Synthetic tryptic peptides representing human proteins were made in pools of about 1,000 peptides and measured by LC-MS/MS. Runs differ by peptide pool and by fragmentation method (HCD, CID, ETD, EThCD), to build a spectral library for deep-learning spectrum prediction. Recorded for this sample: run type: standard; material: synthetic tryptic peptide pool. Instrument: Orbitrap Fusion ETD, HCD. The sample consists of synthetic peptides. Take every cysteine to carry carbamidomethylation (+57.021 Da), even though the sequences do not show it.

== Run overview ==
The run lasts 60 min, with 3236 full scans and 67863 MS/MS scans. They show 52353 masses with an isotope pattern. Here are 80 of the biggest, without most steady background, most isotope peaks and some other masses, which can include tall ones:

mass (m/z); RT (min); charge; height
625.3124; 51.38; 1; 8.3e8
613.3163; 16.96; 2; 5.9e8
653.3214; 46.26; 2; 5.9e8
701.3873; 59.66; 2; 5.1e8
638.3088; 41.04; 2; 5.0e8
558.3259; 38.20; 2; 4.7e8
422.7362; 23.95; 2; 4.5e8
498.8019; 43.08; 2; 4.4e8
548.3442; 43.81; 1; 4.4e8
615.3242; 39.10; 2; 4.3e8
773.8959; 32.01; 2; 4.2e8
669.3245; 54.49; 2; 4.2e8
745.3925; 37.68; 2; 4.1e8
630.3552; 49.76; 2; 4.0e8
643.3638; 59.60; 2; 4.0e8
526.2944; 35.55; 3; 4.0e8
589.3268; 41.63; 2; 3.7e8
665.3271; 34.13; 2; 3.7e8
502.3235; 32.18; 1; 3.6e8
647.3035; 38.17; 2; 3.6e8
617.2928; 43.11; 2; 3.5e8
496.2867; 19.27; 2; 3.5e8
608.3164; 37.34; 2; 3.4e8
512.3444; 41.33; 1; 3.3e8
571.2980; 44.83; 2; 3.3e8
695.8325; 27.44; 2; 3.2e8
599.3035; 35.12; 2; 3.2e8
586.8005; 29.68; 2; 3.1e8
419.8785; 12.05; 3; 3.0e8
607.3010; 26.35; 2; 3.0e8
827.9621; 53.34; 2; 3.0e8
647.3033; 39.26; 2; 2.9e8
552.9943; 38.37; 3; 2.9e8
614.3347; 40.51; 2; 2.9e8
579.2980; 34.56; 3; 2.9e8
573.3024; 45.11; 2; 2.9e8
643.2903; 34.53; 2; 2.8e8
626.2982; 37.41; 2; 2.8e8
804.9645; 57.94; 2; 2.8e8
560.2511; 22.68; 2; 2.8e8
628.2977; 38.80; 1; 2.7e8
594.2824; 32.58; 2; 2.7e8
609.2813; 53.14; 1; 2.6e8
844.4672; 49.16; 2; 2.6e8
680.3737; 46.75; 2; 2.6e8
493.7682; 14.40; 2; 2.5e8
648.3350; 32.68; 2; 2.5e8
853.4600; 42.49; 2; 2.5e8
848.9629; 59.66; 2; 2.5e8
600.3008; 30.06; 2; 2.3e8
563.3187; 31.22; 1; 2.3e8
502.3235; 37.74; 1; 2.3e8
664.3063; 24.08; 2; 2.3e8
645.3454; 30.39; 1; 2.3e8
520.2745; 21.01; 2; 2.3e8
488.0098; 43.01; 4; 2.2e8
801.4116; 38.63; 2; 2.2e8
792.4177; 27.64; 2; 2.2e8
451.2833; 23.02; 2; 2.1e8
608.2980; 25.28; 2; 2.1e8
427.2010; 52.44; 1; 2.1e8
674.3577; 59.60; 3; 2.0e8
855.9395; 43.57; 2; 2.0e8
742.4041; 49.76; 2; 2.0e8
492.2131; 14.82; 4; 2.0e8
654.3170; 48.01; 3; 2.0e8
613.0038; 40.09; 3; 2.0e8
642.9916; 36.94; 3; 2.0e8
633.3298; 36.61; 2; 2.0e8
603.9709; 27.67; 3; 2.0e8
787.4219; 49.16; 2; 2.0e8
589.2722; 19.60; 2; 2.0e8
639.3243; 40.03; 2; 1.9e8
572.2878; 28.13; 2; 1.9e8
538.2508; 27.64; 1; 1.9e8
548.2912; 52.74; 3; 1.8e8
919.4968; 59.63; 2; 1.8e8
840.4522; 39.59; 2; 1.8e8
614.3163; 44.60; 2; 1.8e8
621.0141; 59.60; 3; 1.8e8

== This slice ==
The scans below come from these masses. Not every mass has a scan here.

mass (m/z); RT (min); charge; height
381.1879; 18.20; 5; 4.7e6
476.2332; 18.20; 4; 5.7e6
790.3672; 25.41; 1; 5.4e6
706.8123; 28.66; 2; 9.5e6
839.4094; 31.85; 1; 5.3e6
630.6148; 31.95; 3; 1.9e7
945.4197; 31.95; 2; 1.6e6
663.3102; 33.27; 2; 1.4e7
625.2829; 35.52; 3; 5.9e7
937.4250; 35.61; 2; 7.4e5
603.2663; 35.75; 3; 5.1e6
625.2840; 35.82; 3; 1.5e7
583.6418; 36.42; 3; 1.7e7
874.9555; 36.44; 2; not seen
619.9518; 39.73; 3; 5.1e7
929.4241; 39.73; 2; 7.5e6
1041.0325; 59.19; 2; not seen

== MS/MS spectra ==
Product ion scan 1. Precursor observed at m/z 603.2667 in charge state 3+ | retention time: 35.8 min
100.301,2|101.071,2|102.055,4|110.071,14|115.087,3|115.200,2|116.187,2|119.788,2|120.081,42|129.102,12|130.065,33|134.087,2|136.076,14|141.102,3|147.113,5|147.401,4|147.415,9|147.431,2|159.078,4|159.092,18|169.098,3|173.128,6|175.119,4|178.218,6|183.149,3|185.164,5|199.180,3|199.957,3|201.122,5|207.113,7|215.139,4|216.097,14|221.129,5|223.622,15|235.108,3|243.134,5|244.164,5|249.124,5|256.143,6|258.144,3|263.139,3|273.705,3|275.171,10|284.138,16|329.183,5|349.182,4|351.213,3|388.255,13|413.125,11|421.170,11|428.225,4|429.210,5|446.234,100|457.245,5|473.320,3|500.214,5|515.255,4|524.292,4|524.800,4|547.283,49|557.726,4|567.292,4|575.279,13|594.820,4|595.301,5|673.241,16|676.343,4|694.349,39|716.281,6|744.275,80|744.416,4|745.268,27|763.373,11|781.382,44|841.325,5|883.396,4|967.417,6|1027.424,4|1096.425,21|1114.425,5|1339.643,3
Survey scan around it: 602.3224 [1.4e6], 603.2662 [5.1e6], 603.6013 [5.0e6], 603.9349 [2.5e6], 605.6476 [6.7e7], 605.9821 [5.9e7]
Sequence: CDHPYAPWSFTPSSR (99%)
Fragment assignments:
* 175.119 = y_1
* 349.182 = y_3
* 446.234 = y_4
* 223.622 = y_4^2
* 547.283 = y_5
* 694.349 = y_6
* 781.382 = y_7
* 413.125 = b_3
* 673.241 = b_5
* 744.275 = b_6
* 841.325 = b_7
* 421.170 = b_7^2
* 1027.424 = b_8
* 1114.425 = b_9
* 557.726 = b_9^2
* 428.225 = y_4-H2O
* 429.210 = y_4-NH3
* 676.343 = y_6-H2O
* 763.373 = y_7-H2O
* 1096.425 = b_9-H2O
* 716.281 = a_6
* 141.102 = internal AP-CO
* 169.098 = internal AP
* 207.113 = internal YA-CO
* 221.129 = internal FT-CO
* 235.108 = internal YA
* 249.124 = internal FT
* 256.143 = internal PW-CO
* 284.138 = internal PW
* 110.071 = immonium H
* 120.081 = immonium F
* 136.076 = immonium Y
* 159.092 = immonium W
* 745.268 = b_6 M+1

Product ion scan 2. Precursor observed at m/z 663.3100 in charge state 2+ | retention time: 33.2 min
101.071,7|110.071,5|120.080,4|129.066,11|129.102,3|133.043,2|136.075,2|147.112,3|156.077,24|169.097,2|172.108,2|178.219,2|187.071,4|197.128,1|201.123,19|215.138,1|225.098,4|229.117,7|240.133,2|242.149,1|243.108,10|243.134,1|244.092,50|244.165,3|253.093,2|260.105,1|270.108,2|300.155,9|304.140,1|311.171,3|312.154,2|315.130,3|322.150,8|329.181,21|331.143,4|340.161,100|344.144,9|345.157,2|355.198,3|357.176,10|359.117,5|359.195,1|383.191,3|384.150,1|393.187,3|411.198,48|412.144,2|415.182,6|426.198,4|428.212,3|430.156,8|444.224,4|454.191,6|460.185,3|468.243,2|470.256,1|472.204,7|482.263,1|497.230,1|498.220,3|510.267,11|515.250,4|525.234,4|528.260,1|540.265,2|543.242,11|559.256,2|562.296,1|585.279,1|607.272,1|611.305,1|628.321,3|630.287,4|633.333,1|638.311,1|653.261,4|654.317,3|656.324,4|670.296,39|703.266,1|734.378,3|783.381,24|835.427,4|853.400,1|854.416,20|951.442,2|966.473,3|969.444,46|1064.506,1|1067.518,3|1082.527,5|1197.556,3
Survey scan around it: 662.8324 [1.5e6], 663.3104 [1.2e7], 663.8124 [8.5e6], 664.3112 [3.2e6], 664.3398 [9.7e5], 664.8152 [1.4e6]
Sequence: GADIDALCVAPSH (99%)
Fragment assignments:
* 156.077 = y_1
* 243.108 = y_2
* 340.161 = y_3
* 411.198 = y_4
* 510.267 = y_5
* 670.296 = y_6
* 783.381 = y_7
* 854.416 = y_8
* 969.444 = y_9
* 1082.527 = y_10
* 1197.556 = y_11
* 129.066 = b_2
* 244.092 = b_3
* 357.176 = b_4
* 472.204 = b_5
* 543.242 = b_6
* 656.324 = b_7
* 225.098 = y_2-H2O
* 322.150 = y_3-H2O
* 393.187 = y_4-H2O
* 383.191 = y_7-H2O^2
* 951.442 = y_9-H2O
* 454.191 = b_5-H2O
* 525.234 = b_6-H2O
* 638.311 = b_7-H2O
* 101.071 = a_2
* 329.181 = a_4
* 515.250 = a_6
* 628.321 = a_7
* 169.097 = internal AP
* 187.071 = internal AD
* 201.123 = internal DI-CO
* 229.117 = internal DI
* 260.105 = internal CV
* 300.155 = internal ADI
* 331.143 = internal CVA
* 344.144 = internal DID
* 345.157 = internal ALC
* 355.198 = internal VAPS
* 415.182 = internal ADID
* 444.224 = internal ALCV
* 460.185 = internal DALC
* 110.071 = immonium H
* 133.043 = immonium C(cam)

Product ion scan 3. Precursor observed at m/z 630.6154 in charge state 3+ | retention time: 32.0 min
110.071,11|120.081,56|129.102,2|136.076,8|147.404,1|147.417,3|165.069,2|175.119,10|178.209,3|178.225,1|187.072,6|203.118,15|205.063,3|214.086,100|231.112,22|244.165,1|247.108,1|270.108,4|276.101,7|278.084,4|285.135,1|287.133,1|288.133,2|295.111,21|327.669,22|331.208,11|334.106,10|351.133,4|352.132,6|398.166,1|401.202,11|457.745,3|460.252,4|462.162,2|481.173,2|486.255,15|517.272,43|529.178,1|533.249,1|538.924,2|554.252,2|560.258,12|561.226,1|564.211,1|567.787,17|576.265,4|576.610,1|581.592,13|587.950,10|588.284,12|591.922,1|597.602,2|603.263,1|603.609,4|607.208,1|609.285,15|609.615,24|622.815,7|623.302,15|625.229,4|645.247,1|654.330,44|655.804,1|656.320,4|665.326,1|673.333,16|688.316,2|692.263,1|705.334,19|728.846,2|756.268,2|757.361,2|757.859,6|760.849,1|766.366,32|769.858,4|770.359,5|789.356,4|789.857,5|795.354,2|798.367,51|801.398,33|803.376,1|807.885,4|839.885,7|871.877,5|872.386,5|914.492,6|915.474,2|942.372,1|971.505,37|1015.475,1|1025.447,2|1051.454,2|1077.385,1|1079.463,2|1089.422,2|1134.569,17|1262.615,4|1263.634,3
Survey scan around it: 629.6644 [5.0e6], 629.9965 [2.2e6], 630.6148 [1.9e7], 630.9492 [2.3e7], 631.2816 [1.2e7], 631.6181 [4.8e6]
Sequence: FM[+15.9949]GEM[+15.9949]QYGLFHGEGVR (99%)
Fragment assignments:
* 175.119 = y_1
* 331.208 = y_3
* 460.252 = y_4
* 517.272 = y_5
* 654.330 = y_6
* 327.669 = y_6^2
* 801.398 = y_7
* 401.202 = y_7^2
* 457.745 = y_8^2
* 971.505 = y_9
* 486.255 = y_9^2
* 1134.569 = y_10
* 567.787 = y_10^2
* 1262.615 = y_11
* 705.334 = y_12^2
* 769.858 = y_13^2
* 798.367 = y_14^2
* 871.877 = y_15^2
* 581.592 = y_15^3
* 295.111 = b_2
* 352.132 = b_3
* 481.173 = b_4
* 756.268 = b_6
* 622.815 = y_11-H2O^2
* 623.302 = y_11-NH3^2
* 673.333 = y_12-CH4SO^2
* 760.849 = y_13-H2O^2
* 766.366 = y_14-CH4SO^2
* 789.356 = y_14-H2O^2
* 789.857 = y_14-NH3^2
* 839.885 = y_15-CH4SO^2
* 231.112 = b_2-CH4SO
* 288.133 = b_3-CH4SO
* 564.211 = b_5-CH4SO
* 692.263 = b_6-CH4SO
* 1025.447 = b_9-CH4SO
* 609.285 = precursor-CH4SO^3
* 187.072 = internal GE
* 205.063 = internal M[+15.9949]G
* 276.101 = internal M[+15.9949]Q
* 285.135 = internal FH
* 334.106 = internal M[+15.9949]GE
* 462.162 = internal GEM[+15.9949]Q
* 110.071 = immonium H
* 120.081 = immonium F
* 136.076 = immonium Y
* 609.615 = precursor-CH4SO^3 M+1
* 770.359 = y_13^2 M+1
* 872.386 = y_15^2 M+1
* 1263.634 = y_11 M+1

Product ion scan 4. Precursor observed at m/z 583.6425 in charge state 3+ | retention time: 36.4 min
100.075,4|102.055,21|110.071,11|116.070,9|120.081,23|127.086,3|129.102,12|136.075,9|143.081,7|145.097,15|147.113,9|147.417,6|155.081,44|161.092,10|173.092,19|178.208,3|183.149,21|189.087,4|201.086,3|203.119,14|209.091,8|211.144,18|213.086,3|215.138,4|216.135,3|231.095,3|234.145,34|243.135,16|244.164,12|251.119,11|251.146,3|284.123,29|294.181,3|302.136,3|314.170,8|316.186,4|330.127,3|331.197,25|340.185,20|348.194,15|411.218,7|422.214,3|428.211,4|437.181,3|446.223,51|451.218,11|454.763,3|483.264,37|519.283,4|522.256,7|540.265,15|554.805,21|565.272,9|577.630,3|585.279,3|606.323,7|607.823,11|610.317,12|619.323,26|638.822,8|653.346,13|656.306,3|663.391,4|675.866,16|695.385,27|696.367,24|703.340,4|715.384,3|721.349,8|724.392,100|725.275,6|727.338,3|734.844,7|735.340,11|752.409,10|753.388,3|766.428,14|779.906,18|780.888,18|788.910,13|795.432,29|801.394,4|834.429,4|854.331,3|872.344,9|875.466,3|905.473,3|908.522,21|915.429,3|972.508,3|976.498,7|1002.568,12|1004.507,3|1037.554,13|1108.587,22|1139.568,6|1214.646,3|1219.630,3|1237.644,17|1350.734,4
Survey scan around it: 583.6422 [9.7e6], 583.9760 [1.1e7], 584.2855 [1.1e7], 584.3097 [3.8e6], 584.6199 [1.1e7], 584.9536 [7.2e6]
Sequence: ATEPLEAEIVLHPDSK (99%)
Fragment assignments:
* 147.113 = y_1
* 234.145 = y_2
* 446.223 = y_4
* 696.367 = y_6
* 795.432 = y_7
* 908.522 = y_8
* 454.763 = y_8^2
* 1037.554 = y_9
* 519.283 = y_9^2
* 1108.587 = y_10
* 554.805 = y_10^2
* 1237.644 = y_11
* 619.323 = y_11^2
* 1350.734 = y_12
* 675.866 = y_12^2
* 724.392 = y_13^2
* 483.264 = y_13^3
* 788.910 = y_14^2
* 173.092 = b_2
* 302.136 = b_3
* 129.102 = y_1-H2O
* 216.135 = y_2-H2O
* 428.211 = y_4-H2O
* 565.272 = y_5-H2O
* 1219.630 = y_11-H2O
* 610.317 = y_11-H2O^2
* 715.384 = y_13-H2O^2
* 779.906 = y_14-H2O^2
* 155.081 = b_2-H2O
* 284.123 = b_3-H2O
* 145.097 = a_2
* 577.630 = precursor-H2O^3
* 183.149 = internal PL-CO
* 201.086 = internal EA
* 211.144 = internal PL
* 213.086 = internal PD
* 215.138 = internal LE-CO
* 231.095 = internal TE
* 243.135 = internal LE
* 251.146 = internal LH
* 314.170 = internal LEA
* 330.127 = internal EAE
* 340.185 = internal EPL
* 411.218 = internal PLEA
* 437.181 = internal HPDS
* 540.265 = internal PLEAE
* 653.346 = internal PLEAEI
* 102.055 = immonium E
* 110.071 = immonium H

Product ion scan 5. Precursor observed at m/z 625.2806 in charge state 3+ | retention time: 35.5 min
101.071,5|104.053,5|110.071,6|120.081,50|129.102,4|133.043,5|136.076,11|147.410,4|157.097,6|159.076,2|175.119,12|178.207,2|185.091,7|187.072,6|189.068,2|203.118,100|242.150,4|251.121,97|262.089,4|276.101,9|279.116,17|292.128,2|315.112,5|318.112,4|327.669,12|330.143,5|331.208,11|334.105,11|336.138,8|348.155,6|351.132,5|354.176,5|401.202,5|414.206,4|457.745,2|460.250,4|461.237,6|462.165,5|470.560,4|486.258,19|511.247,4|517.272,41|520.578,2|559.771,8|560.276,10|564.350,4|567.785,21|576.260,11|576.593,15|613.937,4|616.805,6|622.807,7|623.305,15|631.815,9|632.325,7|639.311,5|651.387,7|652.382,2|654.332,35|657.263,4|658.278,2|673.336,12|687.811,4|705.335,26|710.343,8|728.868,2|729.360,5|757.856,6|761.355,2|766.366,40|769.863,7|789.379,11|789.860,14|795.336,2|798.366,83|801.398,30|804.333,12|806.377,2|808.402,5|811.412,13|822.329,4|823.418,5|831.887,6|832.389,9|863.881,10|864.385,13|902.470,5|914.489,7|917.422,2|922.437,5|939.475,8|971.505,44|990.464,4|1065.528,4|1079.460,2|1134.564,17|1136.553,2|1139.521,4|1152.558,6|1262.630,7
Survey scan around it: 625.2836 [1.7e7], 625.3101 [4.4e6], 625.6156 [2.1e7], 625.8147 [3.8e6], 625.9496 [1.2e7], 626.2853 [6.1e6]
Against scan 3, this peptide measures about 16.00 Da lighter. Recurring here: that scan's y_9, y_9^2, y_10, y_10^2, y_11, y_12^2, y_13^2 and y_14^2. Moved by the same mass, divided by the ion's charge: scan 3's y_15^2 to 863.881, y_15^3 to 576.260.
Sequence: FMGEM[+15.9949]QYGLFHGEGVR (90%)
Fragment assignments:
* 175.119 = y_1
* 331.208 = y_3
* 460.250 = y_4
* 517.272 = y_5
* 654.332 = y_6
* 327.669 = y_6^2
* 801.398 = y_7
* 401.202 = y_7^2
* 914.489 = y_8
* 457.745 = y_8^2
* 971.505 = y_9
* 486.258 = y_9^2
* 1134.564 = y_10
* 567.785 = y_10^2
* 1262.630 = y_11
* 631.815 = y_11^2
* 705.335 = y_12^2
* 769.863 = y_13^2
* 798.366 = y_14^2
* 863.881 = y_15^2
* 576.260 = y_15^3
* 279.116 = b_2
* 336.138 = b_3
* 622.807 = y_11-H2O^2
* 623.305 = y_11-NH3^2
* 673.336 = y_12-CH4SO^2
* 766.366 = y_14-CH4SO^2
* 789.860 = y_14-NH3^2
* 831.887 = y_15-CH4SO^2
* 251.121 = a_2
* 129.102 = internal GV-CO
* 157.097 = internal GV
* 159.076 = internal GE-CO
* 187.072 = internal GE
* 189.068 = internal MG
* 276.101 = internal M[+15.9949]Q
* 292.128 = internal QY
* 318.112 = internal MGE
* 334.105 = internal GEM[+15.9949]
* 462.165 = internal GEM[+15.9949]Q
* 101.071 = immonium Q
* 104.053 = immonium M
* 110.071 = immonium H
* 120.081 = immonium F
* 136.076 = immonium Y
* 576.593 = y_15^3 M+1
* 632.325 = y_11^2 M+1
* 832.389 = y_15-CH4SO^2 M+1
* 864.385 = y_15^2 M+1

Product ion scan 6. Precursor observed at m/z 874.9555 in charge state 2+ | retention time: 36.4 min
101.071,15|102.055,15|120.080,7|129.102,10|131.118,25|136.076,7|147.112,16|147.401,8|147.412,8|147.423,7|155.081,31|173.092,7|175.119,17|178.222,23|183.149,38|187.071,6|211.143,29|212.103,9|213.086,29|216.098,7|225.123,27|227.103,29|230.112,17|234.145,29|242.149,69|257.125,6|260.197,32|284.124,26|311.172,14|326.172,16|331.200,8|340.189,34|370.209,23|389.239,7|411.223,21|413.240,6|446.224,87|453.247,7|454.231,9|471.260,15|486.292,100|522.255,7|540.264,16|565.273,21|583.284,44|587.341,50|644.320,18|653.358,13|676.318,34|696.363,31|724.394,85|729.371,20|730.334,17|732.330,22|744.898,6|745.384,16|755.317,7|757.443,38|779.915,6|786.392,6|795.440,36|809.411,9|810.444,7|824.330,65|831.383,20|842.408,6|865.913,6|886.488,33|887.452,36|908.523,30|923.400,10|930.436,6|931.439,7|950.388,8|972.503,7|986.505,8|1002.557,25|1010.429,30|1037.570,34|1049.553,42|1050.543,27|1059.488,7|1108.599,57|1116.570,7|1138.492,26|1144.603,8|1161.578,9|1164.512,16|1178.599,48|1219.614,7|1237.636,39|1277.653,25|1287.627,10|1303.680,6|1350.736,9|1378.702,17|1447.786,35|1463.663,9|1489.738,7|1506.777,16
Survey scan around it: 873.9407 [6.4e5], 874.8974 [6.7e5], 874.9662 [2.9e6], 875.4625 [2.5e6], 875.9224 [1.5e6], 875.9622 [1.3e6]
Same neutral mass as scan 4, at another charge and at about the same time. Shared peaks include that scan's y_6, y_7, y_8, y_9, y_10, y_11, y_12 and y_13^2.
Sequence: ATEPLEAEIVLHPDSK (99%)
Fragment assignments:
* 147.112 = y_1
* 234.145 = y_2
* 446.224 = y_4
* 583.284 = y_5
* 696.363 = y_6
* 795.440 = y_7
* 908.523 = y_8
* 1037.570 = y_9
* 1108.599 = y_10
* 1237.636 = y_11
* 1350.736 = y_12
* 1447.786 = y_13
* 724.394 = y_13^2
* 173.092 = b_2
* 1303.680 = b_12
* 129.102 = y_1-H2O
* 565.273 = y_5-H2O
* 1219.614 = y_11-H2O
* 779.915 = y_14-H2O^2
* 155.081 = b_2-H2O
* 284.124 = b_3-H2O
* 340.189 = internal EPL
* 411.223 = internal PLEA
* 413.240 = internal AEIV
* 540.264 = internal PLEAE
* 653.358 = internal PLEAEI
* 102.055 = immonium E

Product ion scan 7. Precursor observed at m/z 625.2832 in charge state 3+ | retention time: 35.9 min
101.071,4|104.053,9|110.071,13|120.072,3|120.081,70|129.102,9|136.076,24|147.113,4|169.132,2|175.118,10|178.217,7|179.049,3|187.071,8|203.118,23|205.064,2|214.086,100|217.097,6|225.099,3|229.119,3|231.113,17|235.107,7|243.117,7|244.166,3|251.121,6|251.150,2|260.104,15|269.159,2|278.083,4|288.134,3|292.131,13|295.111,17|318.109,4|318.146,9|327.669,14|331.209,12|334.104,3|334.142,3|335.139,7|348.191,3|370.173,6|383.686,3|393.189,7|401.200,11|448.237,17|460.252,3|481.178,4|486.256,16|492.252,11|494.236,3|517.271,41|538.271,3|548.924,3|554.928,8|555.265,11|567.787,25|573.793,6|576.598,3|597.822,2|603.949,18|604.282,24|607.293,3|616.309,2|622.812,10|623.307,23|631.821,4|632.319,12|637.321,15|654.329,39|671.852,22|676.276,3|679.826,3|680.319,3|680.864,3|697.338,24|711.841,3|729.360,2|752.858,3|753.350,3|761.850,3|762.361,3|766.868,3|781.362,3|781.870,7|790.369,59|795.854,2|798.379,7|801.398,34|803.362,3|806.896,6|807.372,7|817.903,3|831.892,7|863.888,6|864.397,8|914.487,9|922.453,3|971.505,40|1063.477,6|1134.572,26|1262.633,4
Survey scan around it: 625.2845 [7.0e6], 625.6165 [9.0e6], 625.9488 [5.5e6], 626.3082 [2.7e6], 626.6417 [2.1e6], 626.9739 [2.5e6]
Same precursor as scan 5 and at about the same time. A modification may sit on another residue here, which would move the fragments between the two sites. Shared peaks include that scan's y_8, y_9, y_9^2, y_10, y_10^2, y_11, y_11^2 and y_15^2.
Sequence: FM[+15.9949]GEMQYGLFHGEGVR (99%)
Fragment assignments:
* 175.118 = y_1
* 331.209 = y_3
* 460.252 = y_4
* 517.271 = y_5
* 654.329 = y_6
* 327.669 = y_6^2
* 801.398 = y_7
* 401.200 = y_7^2
* 914.487 = y_8
* 971.505 = y_9
* 486.256 = y_9^2
* 1134.572 = y_10
* 567.787 = y_10^2
* 1262.633 = y_11
* 631.821 = y_11^2
* 697.338 = y_12^2
* 761.850 = y_13^2
* 790.369 = y_14^2
* 863.888 = y_15^2
* 295.111 = b_2
* 481.178 = b_4
* 622.812 = y_11-H2O^2
* 623.307 = y_11-NH3^2
* 752.858 = y_13-H2O^2
* 753.350 = y_13-NH3^2
* 781.362 = y_14-H2O^2
* 831.892 = y_15-CH4SO^2
* 231.113 = b_2-CH4SO
* 288.134 = b_3-CH4SO
* 676.276 = b_6-CH4SO
* 603.949 = precursor-CH4SO^3
* 187.071 = internal GE
* 205.064 = internal M[+15.9949]G
* 260.104 = internal MQ
* 292.131 = internal QY
* 318.109 = internal GEM
* 334.104 = internal M[+15.9949]GE
* 101.071 = immonium Q
* 104.053 = immonium M
* 110.071 = immonium H
* 120.081 = immonium F
* 136.076 = immonium Y
* 604.282 = precursor-CH4SO^3 M+1
* 762.361 = y_13^2 M+1
* 864.397 = y_15^2 M+1

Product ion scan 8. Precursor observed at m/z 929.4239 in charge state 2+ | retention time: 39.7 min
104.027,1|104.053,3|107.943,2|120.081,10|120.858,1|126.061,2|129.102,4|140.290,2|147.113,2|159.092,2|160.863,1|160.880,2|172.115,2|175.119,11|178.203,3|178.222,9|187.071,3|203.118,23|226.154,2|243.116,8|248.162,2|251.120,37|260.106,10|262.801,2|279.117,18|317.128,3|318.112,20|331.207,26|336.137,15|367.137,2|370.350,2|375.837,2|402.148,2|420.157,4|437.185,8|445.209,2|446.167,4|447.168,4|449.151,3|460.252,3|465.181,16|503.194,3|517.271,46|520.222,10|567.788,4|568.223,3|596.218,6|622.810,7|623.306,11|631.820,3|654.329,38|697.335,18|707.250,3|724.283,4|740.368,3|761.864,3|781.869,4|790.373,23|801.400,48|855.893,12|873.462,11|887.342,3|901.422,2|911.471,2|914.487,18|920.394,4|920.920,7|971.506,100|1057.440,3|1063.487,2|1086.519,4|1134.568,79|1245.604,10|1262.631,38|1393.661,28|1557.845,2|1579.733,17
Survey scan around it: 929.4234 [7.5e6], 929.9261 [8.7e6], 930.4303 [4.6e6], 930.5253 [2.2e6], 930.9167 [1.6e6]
Relative to scan 5, the neutral mass is about 15.99 Da lighter. The peaks in common include that scan's y_6, y_7, y_8, y_9, y_10, y_10^2, y_11 and y_11^2. Shifted by that mass, divided by the ion's charge: scan 5's y_12^2 to 697.335, y_13^2 to 761.864, y_14^2 to 790.373, y_15^2 to 855.893.
Sequence: FMGEMQYGLFHGEGVR (99%)
Fragment assignments:
* 175.119 = y_1
* 331.207 = y_3
* 460.252 = y_4
* 517.271 = y_5
* 654.329 = y_6
* 801.400 = y_7
* 914.487 = y_8
* 971.506 = y_9
* 1134.568 = y_10
* 567.788 = y_10^2
* 1262.631 = y_11
* 631.820 = y_11^2
* 1393.661 = y_12
* 697.335 = y_12^2
* 761.864 = y_13^2
* 1579.733 = y_14
* 790.373 = y_14^2
* 855.893 = y_15^2
* 279.117 = b_2
* 336.137 = b_3
* 465.181 = b_4
* 596.218 = b_5
* 724.283 = b_6
* 887.342 = b_7
* 1057.440 = b_9
* 1245.604 = y_11-NH3
* 622.810 = y_11-H2O^2
* 623.306 = y_11-NH3^2
* 781.869 = y_14-NH3^2
* 447.168 = b_4-H2O
* 707.250 = b_6-NH3
* 251.120 = a_2
* 437.185 = a_4
* 568.223 = a_5
* 920.920 = precursor-NH3^2
* 187.071 = internal GE
* 260.106 = internal MQ
* 318.112 = internal MGE
* 446.167 = internal GEMQ
* 449.151 = internal MGEM
* 104.053 = immonium M
* 120.081 = immonium F

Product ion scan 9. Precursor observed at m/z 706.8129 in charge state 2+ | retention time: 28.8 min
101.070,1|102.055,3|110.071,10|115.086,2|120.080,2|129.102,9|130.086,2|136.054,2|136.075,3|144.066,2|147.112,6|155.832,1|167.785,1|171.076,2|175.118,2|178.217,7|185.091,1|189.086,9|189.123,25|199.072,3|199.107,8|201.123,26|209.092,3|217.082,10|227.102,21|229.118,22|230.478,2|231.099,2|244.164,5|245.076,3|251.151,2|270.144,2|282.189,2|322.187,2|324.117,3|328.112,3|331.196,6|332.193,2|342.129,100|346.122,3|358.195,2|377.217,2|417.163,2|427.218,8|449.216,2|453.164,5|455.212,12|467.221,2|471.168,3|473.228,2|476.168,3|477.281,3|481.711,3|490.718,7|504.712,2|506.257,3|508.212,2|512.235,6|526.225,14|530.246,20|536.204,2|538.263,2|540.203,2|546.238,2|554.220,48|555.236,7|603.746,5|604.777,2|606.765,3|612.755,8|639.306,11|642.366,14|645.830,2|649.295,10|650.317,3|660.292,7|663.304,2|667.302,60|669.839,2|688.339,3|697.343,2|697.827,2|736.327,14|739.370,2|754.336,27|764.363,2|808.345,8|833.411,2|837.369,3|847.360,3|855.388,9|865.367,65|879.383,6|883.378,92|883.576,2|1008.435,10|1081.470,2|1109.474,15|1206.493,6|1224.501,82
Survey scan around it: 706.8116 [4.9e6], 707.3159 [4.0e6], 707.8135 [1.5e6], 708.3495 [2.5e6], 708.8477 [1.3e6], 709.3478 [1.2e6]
Sequence: DTEAHISEPEDLG (99%)
Fragment assignments:
* 189.123 = y_2
* 530.246 = y_5
* 649.295 = y_12^2
* 217.082 = b_2
* 346.122 = b_3
* 417.163 = b_4
* 554.220 = b_5
* 667.302 = b_6
* 754.336 = b_7
* 883.378 = b_8
* 490.718 = b_9^2
* 1109.474 = b_10
* 555.236 = b_10^2
* 1224.501 = b_11
* 612.755 = b_11^2
* 512.235 = y_5-H2O
* 199.072 = b_2-H2O
* 328.112 = b_3-H2O
* 536.204 = b_5-H2O
* 736.327 = b_7-H2O
* 865.367 = b_8-H2O
* 481.711 = b_9-H2O^2
* 546.238 = b_10-H2O^2
* 1206.493 = b_11-H2O
* 603.746 = b_11-H2O^2
* 660.292 = b_12-H2O^2
* 189.086 = a_2
* 526.225 = a_5
* 639.306 = a_6
* 855.388 = a_8
* 1081.470 = a_10
* 199.107 = internal EP-CO
* 201.123 = internal IS
* 209.092 = internal EP-H2O
* 227.102 = internal EP
* 229.118 = internal DL
* 231.099 = internal TE
* 245.076 = internal ED
* 251.151 = internal HI
* 322.187 = internal AHI
* 324.117 = internal PED-H2O
* 342.129 = internal PED
* 427.218 = internal ISEP
* 455.212 = internal PEDL
* 467.221 = internal HISE
* 471.168 = internal EPED
* 102.055 = immonium E
* 110.071 = immonium H

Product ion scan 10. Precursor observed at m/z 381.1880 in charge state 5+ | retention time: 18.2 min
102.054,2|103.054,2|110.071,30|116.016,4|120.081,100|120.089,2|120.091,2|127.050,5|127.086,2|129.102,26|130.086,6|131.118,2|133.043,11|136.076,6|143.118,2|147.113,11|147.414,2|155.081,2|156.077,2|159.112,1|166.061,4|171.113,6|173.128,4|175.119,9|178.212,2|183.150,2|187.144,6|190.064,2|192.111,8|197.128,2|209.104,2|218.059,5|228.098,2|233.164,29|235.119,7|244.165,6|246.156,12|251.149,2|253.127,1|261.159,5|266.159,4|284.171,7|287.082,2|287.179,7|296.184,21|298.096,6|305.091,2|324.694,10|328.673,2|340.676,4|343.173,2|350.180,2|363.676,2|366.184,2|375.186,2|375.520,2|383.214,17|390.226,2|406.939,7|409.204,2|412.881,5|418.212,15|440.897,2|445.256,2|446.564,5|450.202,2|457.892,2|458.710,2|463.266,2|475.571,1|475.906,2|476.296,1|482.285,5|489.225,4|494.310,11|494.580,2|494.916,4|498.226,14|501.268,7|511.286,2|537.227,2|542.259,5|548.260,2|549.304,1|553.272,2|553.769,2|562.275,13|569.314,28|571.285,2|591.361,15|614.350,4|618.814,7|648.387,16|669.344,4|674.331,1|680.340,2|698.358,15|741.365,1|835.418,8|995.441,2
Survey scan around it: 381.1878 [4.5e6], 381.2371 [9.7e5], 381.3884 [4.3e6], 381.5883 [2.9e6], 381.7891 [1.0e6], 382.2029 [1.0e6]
Sequence: FICGSTLKCHESVHAR (99%)
Fragment assignments:
* 175.119 = y_1
* 246.156 = y_2
* 383.214 = y_3
* 192.111 = y_3^2
* 482.285 = y_4
* 569.314 = y_5
* 698.358 = y_6
* 835.418 = y_7
* 418.212 = y_7^2
* 995.441 = y_8
* 498.226 = y_8^2
* 562.275 = y_9^2
* 375.186 = y_9^3
* 618.814 = y_10^2
* 412.881 = y_10^3
* 669.344 = y_11^2
* 446.564 = y_11^3
* 475.571 = y_12^3
* 741.365 = y_13^2
* 494.580 = y_13^3
* 261.159 = b_2
* 366.184 = y_3-NH3
* 680.340 = y_6-H2O
* 340.676 = y_6-H2O^2
* 409.204 = y_7-H2O^2
* 489.225 = y_8-H2O^2
* 553.272 = y_9-H2O^2
* 233.164 = a_2
* 190.064 = internal CG-CO
* 209.104 = internal HA
* 218.059 = internal CG
* 287.082 = internal CGS-H2O
* 298.096 = internal CH
* 305.091 = internal CGS
* 102.054 = immonium E
* 110.071 = immonium H
* 120.081 = immonium F
* 133.043 = immonium C(cam)
* 375.520 = y_9^3 M+1
* 475.906 = y_12^3 M+1

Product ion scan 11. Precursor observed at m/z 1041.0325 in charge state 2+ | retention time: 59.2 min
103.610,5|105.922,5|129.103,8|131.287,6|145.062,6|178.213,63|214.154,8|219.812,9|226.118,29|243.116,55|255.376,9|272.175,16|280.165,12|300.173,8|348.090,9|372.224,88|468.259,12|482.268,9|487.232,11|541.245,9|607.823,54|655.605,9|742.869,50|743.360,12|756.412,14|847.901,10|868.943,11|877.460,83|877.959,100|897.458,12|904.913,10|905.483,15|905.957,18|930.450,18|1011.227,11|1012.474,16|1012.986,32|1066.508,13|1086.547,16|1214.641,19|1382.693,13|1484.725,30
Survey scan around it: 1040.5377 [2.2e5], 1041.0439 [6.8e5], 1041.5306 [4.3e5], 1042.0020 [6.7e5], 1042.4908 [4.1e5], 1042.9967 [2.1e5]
Sequence: not identified

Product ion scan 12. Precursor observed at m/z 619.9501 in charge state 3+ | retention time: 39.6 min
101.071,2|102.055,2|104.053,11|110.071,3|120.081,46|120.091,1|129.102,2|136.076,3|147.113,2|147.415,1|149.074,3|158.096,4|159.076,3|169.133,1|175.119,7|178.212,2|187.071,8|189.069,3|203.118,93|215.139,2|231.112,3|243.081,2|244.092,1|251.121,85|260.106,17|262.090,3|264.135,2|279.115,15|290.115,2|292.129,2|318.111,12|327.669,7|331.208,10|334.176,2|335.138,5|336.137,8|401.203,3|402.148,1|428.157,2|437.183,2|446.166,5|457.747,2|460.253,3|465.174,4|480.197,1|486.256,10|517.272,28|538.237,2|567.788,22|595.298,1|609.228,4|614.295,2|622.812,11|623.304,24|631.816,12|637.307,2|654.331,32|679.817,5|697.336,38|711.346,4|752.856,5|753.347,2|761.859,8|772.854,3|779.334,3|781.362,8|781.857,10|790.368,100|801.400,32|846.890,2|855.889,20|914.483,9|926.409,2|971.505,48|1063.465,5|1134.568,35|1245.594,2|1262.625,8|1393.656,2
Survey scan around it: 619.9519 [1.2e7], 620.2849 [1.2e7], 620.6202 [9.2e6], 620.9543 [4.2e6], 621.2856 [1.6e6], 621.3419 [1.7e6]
Same neutral mass as scan 8, at another charge and at about the same time. The peaks in common include that scan's y_10^2, y_11, y_11^2, y_12, y_12^2, y_13^2, y_14^2 and y_15^2.
Sequence: FMGEMQYGLFHGEGVR (99%)
Fragment assignments:
* 175.119 = y_1
* 331.208 = y_3
* 460.253 = y_4
* 517.272 = y_5
* 654.331 = y_6
* 327.669 = y_6^2
* 801.400 = y_7
* 401.203 = y_7^2
* 914.483 = y_8
* 457.747 = y_8^2
* 971.505 = y_9
* 486.256 = y_9^2
* 1134.568 = y_10
* 567.788 = y_10^2
* 1262.625 = y_11
* 631.816 = y_11^2
* 1393.656 = y_12
* 697.336 = y_12^2
* 761.859 = y_13^2
* 790.368 = y_14^2
* 855.889 = y_15^2
* 279.115 = b_2
* 336.137 = b_3
* 637.307 = y_6-NH3
* 1245.594 = y_11-NH3
* 622.812 = y_11-H2O^2
* 623.304 = y_11-NH3^2
* 752.856 = y_13-H2O^2
* 753.347 = y_13-NH3^2
* 781.362 = y_14-H2O^2
* 781.857 = y_14-NH3^2
* 846.890 = y_15-H2O^2
* 251.121 = a_2
* 159.076 = internal GE-CO
* 187.071 = internal GE
* 189.069 = internal MG
* 244.092 = internal GEG
* 260.106 = internal MQ
* 264.135 = internal QY-CO
* 292.129 = internal QY
* 318.111 = internal MGE
* 334.176 = internal YGL
* 446.166 = internal GEMQ
* 480.197 = internal MQYG
* 101.071 = immonium Q
* 102.055 = immonium E
* 104.053 = immonium M
* 110.071 = immonium H
* 120.081 = immonium F
* 136.076 = immonium Y

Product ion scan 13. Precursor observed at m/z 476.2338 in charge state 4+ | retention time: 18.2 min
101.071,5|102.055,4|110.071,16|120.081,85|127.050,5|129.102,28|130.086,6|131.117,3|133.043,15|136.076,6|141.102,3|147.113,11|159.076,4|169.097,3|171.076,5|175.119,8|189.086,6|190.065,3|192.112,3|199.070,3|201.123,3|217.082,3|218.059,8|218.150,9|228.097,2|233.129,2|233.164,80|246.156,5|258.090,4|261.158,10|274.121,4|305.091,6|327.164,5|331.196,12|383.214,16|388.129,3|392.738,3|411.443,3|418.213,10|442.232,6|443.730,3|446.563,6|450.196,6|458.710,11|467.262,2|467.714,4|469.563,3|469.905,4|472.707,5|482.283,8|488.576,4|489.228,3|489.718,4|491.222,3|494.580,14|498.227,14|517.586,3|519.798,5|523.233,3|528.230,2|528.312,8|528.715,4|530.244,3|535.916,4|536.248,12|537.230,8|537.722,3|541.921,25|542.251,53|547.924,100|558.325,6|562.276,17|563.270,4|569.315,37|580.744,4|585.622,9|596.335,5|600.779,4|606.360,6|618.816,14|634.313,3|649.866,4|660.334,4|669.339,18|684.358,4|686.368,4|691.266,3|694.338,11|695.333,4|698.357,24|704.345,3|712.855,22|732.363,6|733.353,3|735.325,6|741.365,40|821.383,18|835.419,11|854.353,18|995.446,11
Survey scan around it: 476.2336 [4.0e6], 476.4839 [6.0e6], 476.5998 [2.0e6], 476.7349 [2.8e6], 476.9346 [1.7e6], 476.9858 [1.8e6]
Same neutral mass as scan 10, in a different charge state and at about the same time. Shared peaks include that scan's y_8, y_8^2, y_9^2, y_10^2, y_11^2, y_11^3, y_13^2 and y_13^3.
Sequence: FICGSTLKCHESVHAR (99%)
Fragment assignments:
* 175.119 = y_1
* 246.156 = y_2
* 383.214 = y_3
* 192.112 = y_3^2
* 482.283 = y_4
* 569.315 = y_5
* 698.357 = y_6
* 835.419 = y_7
* 418.213 = y_7^2
* 995.446 = y_8
* 498.227 = y_8^2
* 562.276 = y_9^2
* 618.816 = y_10^2
* 669.339 = y_11^2
* 446.563 = y_11^3
* 712.855 = y_12^2
* 741.365 = y_13^2
* 494.580 = y_13^3
* 821.383 = y_14^2
* 547.924 = y_14^3
* 585.622 = y_15^3
* 261.158 = b_2
* 233.129 = y_4-NH3^2
* 489.718 = y_8-NH3^2
* 660.334 = y_11-H2O^2
* 704.345 = y_12-NH3^2
* 732.363 = y_13-H2O^2
* 233.164 = a_2
* 171.076 = internal ST-H2O
* 189.086 = internal ST
* 190.065 = internal CG-CO
* 199.070 = internal ES-H2O
* 217.082 = internal ES
* 218.059 = internal CG
* 274.121 = internal IC
* 305.091 = internal CGS
* 102.055 = immonium E
* 110.071 = immonium H
* 120.081 = immonium F
* 133.043 = immonium C(cam)

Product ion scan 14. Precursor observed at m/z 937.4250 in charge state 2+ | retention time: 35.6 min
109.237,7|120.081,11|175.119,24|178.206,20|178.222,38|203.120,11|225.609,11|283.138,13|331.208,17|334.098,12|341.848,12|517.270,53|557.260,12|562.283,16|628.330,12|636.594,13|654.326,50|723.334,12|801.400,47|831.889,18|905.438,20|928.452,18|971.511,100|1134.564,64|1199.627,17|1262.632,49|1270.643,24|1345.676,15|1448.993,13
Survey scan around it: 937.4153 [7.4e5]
Same neutral mass as scan 7, in a different charge state and at about the same time. A modification may sit on another residue here, which would move the fragments between the two sites. Recurring here: scan 7's y_1, y_3, y_5, y_6, y_7, y_9, y_10 and y_11.
Sequence: FMGEM[+15.9949]QYGLFHGEGVR (50%) / FM[+15.9949]GEMQYGLFHGEGVR (45%)
Fragment assignments, taking the likeliest candidate:
* 175.119 = y_1
* 331.208 = y_3
* 517.270 = y_5
* 654.326 = y_6
* 801.400 = y_7
* 971.511 = y_9
* 1134.564 = y_10
* 1262.632 = y_11
* 1345.676 = y_12-CH4SO
* 120.081 = immonium F

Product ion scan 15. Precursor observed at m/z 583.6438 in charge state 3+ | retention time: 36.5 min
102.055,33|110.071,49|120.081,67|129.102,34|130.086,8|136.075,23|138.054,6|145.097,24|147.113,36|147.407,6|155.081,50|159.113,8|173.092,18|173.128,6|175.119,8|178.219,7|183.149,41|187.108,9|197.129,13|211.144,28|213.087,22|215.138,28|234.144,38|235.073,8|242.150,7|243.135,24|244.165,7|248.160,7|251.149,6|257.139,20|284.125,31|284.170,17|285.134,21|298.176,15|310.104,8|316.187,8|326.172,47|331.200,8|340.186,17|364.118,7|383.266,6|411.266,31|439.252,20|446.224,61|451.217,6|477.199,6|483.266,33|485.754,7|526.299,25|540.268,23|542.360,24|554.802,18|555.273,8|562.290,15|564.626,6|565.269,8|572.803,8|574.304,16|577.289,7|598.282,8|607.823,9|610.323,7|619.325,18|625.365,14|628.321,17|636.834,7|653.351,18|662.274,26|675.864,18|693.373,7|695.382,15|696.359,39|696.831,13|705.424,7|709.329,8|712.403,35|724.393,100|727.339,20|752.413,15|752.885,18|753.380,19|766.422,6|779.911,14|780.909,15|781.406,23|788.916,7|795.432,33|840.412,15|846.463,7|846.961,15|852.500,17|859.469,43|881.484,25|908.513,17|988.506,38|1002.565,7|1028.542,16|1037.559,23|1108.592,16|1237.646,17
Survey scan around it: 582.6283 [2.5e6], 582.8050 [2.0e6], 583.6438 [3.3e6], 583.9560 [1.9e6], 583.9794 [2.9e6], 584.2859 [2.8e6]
Same precursor as scan 4 and at about the same time. Recurring here: that scan's y_10, y_10^2, y_11, y_11^2, y_12^2, y_13^2, y_13^3 and y_14^2.
Sequence: ATEPLEAEIVLHPDSK (90%)
Fragment assignments:
* 147.113 = y_1
* 234.144 = y_2
* 446.224 = y_4
* 696.359 = y_6
* 795.432 = y_7
* 908.513 = y_8
* 1037.559 = y_9
* 1108.592 = y_10
* 554.802 = y_10^2
* 1237.646 = y_11
* 619.325 = y_11^2
* 675.864 = y_12^2
* 724.393 = y_13^2
* 483.266 = y_13^3
* 788.916 = y_14^2
* 173.092 = b_2
* 129.102 = y_1-H2O
* 130.086 = y_1-NH3
* 565.269 = y_5-H2O
* 610.323 = y_11-H2O^2
* 779.911 = y_14-H2O^2
* 155.081 = b_2-H2O
* 284.125 = b_3-H2O
* 145.097 = a_2
* 340.186 = internal EPL
* 540.268 = internal PLEAE
* 653.351 = internal PLEAEI
* 102.055 = immonium E
* 110.071 = immonium H

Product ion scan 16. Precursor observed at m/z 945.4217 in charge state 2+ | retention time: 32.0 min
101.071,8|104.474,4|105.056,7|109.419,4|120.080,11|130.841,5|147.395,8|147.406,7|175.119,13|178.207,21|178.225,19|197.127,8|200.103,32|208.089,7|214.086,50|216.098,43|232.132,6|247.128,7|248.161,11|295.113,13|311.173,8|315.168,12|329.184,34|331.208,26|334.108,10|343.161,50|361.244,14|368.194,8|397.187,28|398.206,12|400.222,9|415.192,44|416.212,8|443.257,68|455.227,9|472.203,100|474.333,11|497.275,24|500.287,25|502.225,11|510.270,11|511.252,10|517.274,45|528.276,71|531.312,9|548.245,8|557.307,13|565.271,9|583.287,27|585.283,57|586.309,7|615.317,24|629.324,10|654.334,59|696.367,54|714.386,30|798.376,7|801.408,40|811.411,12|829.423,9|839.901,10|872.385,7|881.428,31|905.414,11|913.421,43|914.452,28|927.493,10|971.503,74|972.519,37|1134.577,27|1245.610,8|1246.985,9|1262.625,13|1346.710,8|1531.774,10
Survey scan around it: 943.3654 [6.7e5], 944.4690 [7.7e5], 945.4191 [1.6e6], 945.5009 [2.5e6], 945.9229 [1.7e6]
The same neutral mass as scan 3, at another charge and at about the same time. The peaks in common include scan 3's y_3, y_5, y_6, y_7, y_9, y_10, y_11 and y_14^2.
Sequence: FM[+15.9949]GEM[+15.9949]QYGLFHGEGVR (99%)
Fragment assignments:
* 175.119 = y_1
* 331.208 = y_3
* 517.274 = y_5
* 654.334 = y_6
* 801.408 = y_7
* 971.503 = y_9
* 1134.577 = y_10
* 1262.625 = y_11
* 798.376 = y_14^2
* 295.113 = b_2
* 1245.610 = y_11-NH3
* 913.421 = precursor-CH4SO^2
* 334.108 = internal M[+15.9949]GE
* 343.161 = internal GEGV
* 101.071 = immonium Q
* 120.080 = immonium F
* 972.519 = y_9 M+1

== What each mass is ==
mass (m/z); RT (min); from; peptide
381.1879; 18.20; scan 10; FICGSTLKCHESVHAR
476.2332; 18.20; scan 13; FICGSTLKCHESVHAR
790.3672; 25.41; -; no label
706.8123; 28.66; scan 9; DTEAHISEPEDLG
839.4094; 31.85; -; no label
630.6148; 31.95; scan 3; FM[+15.9949]GEM[+15.9949]QYGLFHGEGVR
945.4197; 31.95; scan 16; FM[+15.9949]GEM[+15.9949]QYGLFHGEGVR
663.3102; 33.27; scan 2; GADIDALCVAPSH
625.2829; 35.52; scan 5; FMGEM[+15.9949]QYGLFHGEGVR
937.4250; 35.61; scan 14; FMGEM[+15.9949]QYGLFHGEGVR (site uncertain)
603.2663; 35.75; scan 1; CDHPYAPWSFTPSSR
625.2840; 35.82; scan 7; FM[+15.9949]GEMQYGLFHGEGVR
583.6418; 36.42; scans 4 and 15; ATEPLEAEIVLHPDSK
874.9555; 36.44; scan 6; ATEPLEAEIVLHPDSK
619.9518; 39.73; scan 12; FMGEMQYGLFHGEGVR
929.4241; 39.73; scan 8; FMGEMQYGLFHGEGVR
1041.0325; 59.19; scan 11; no label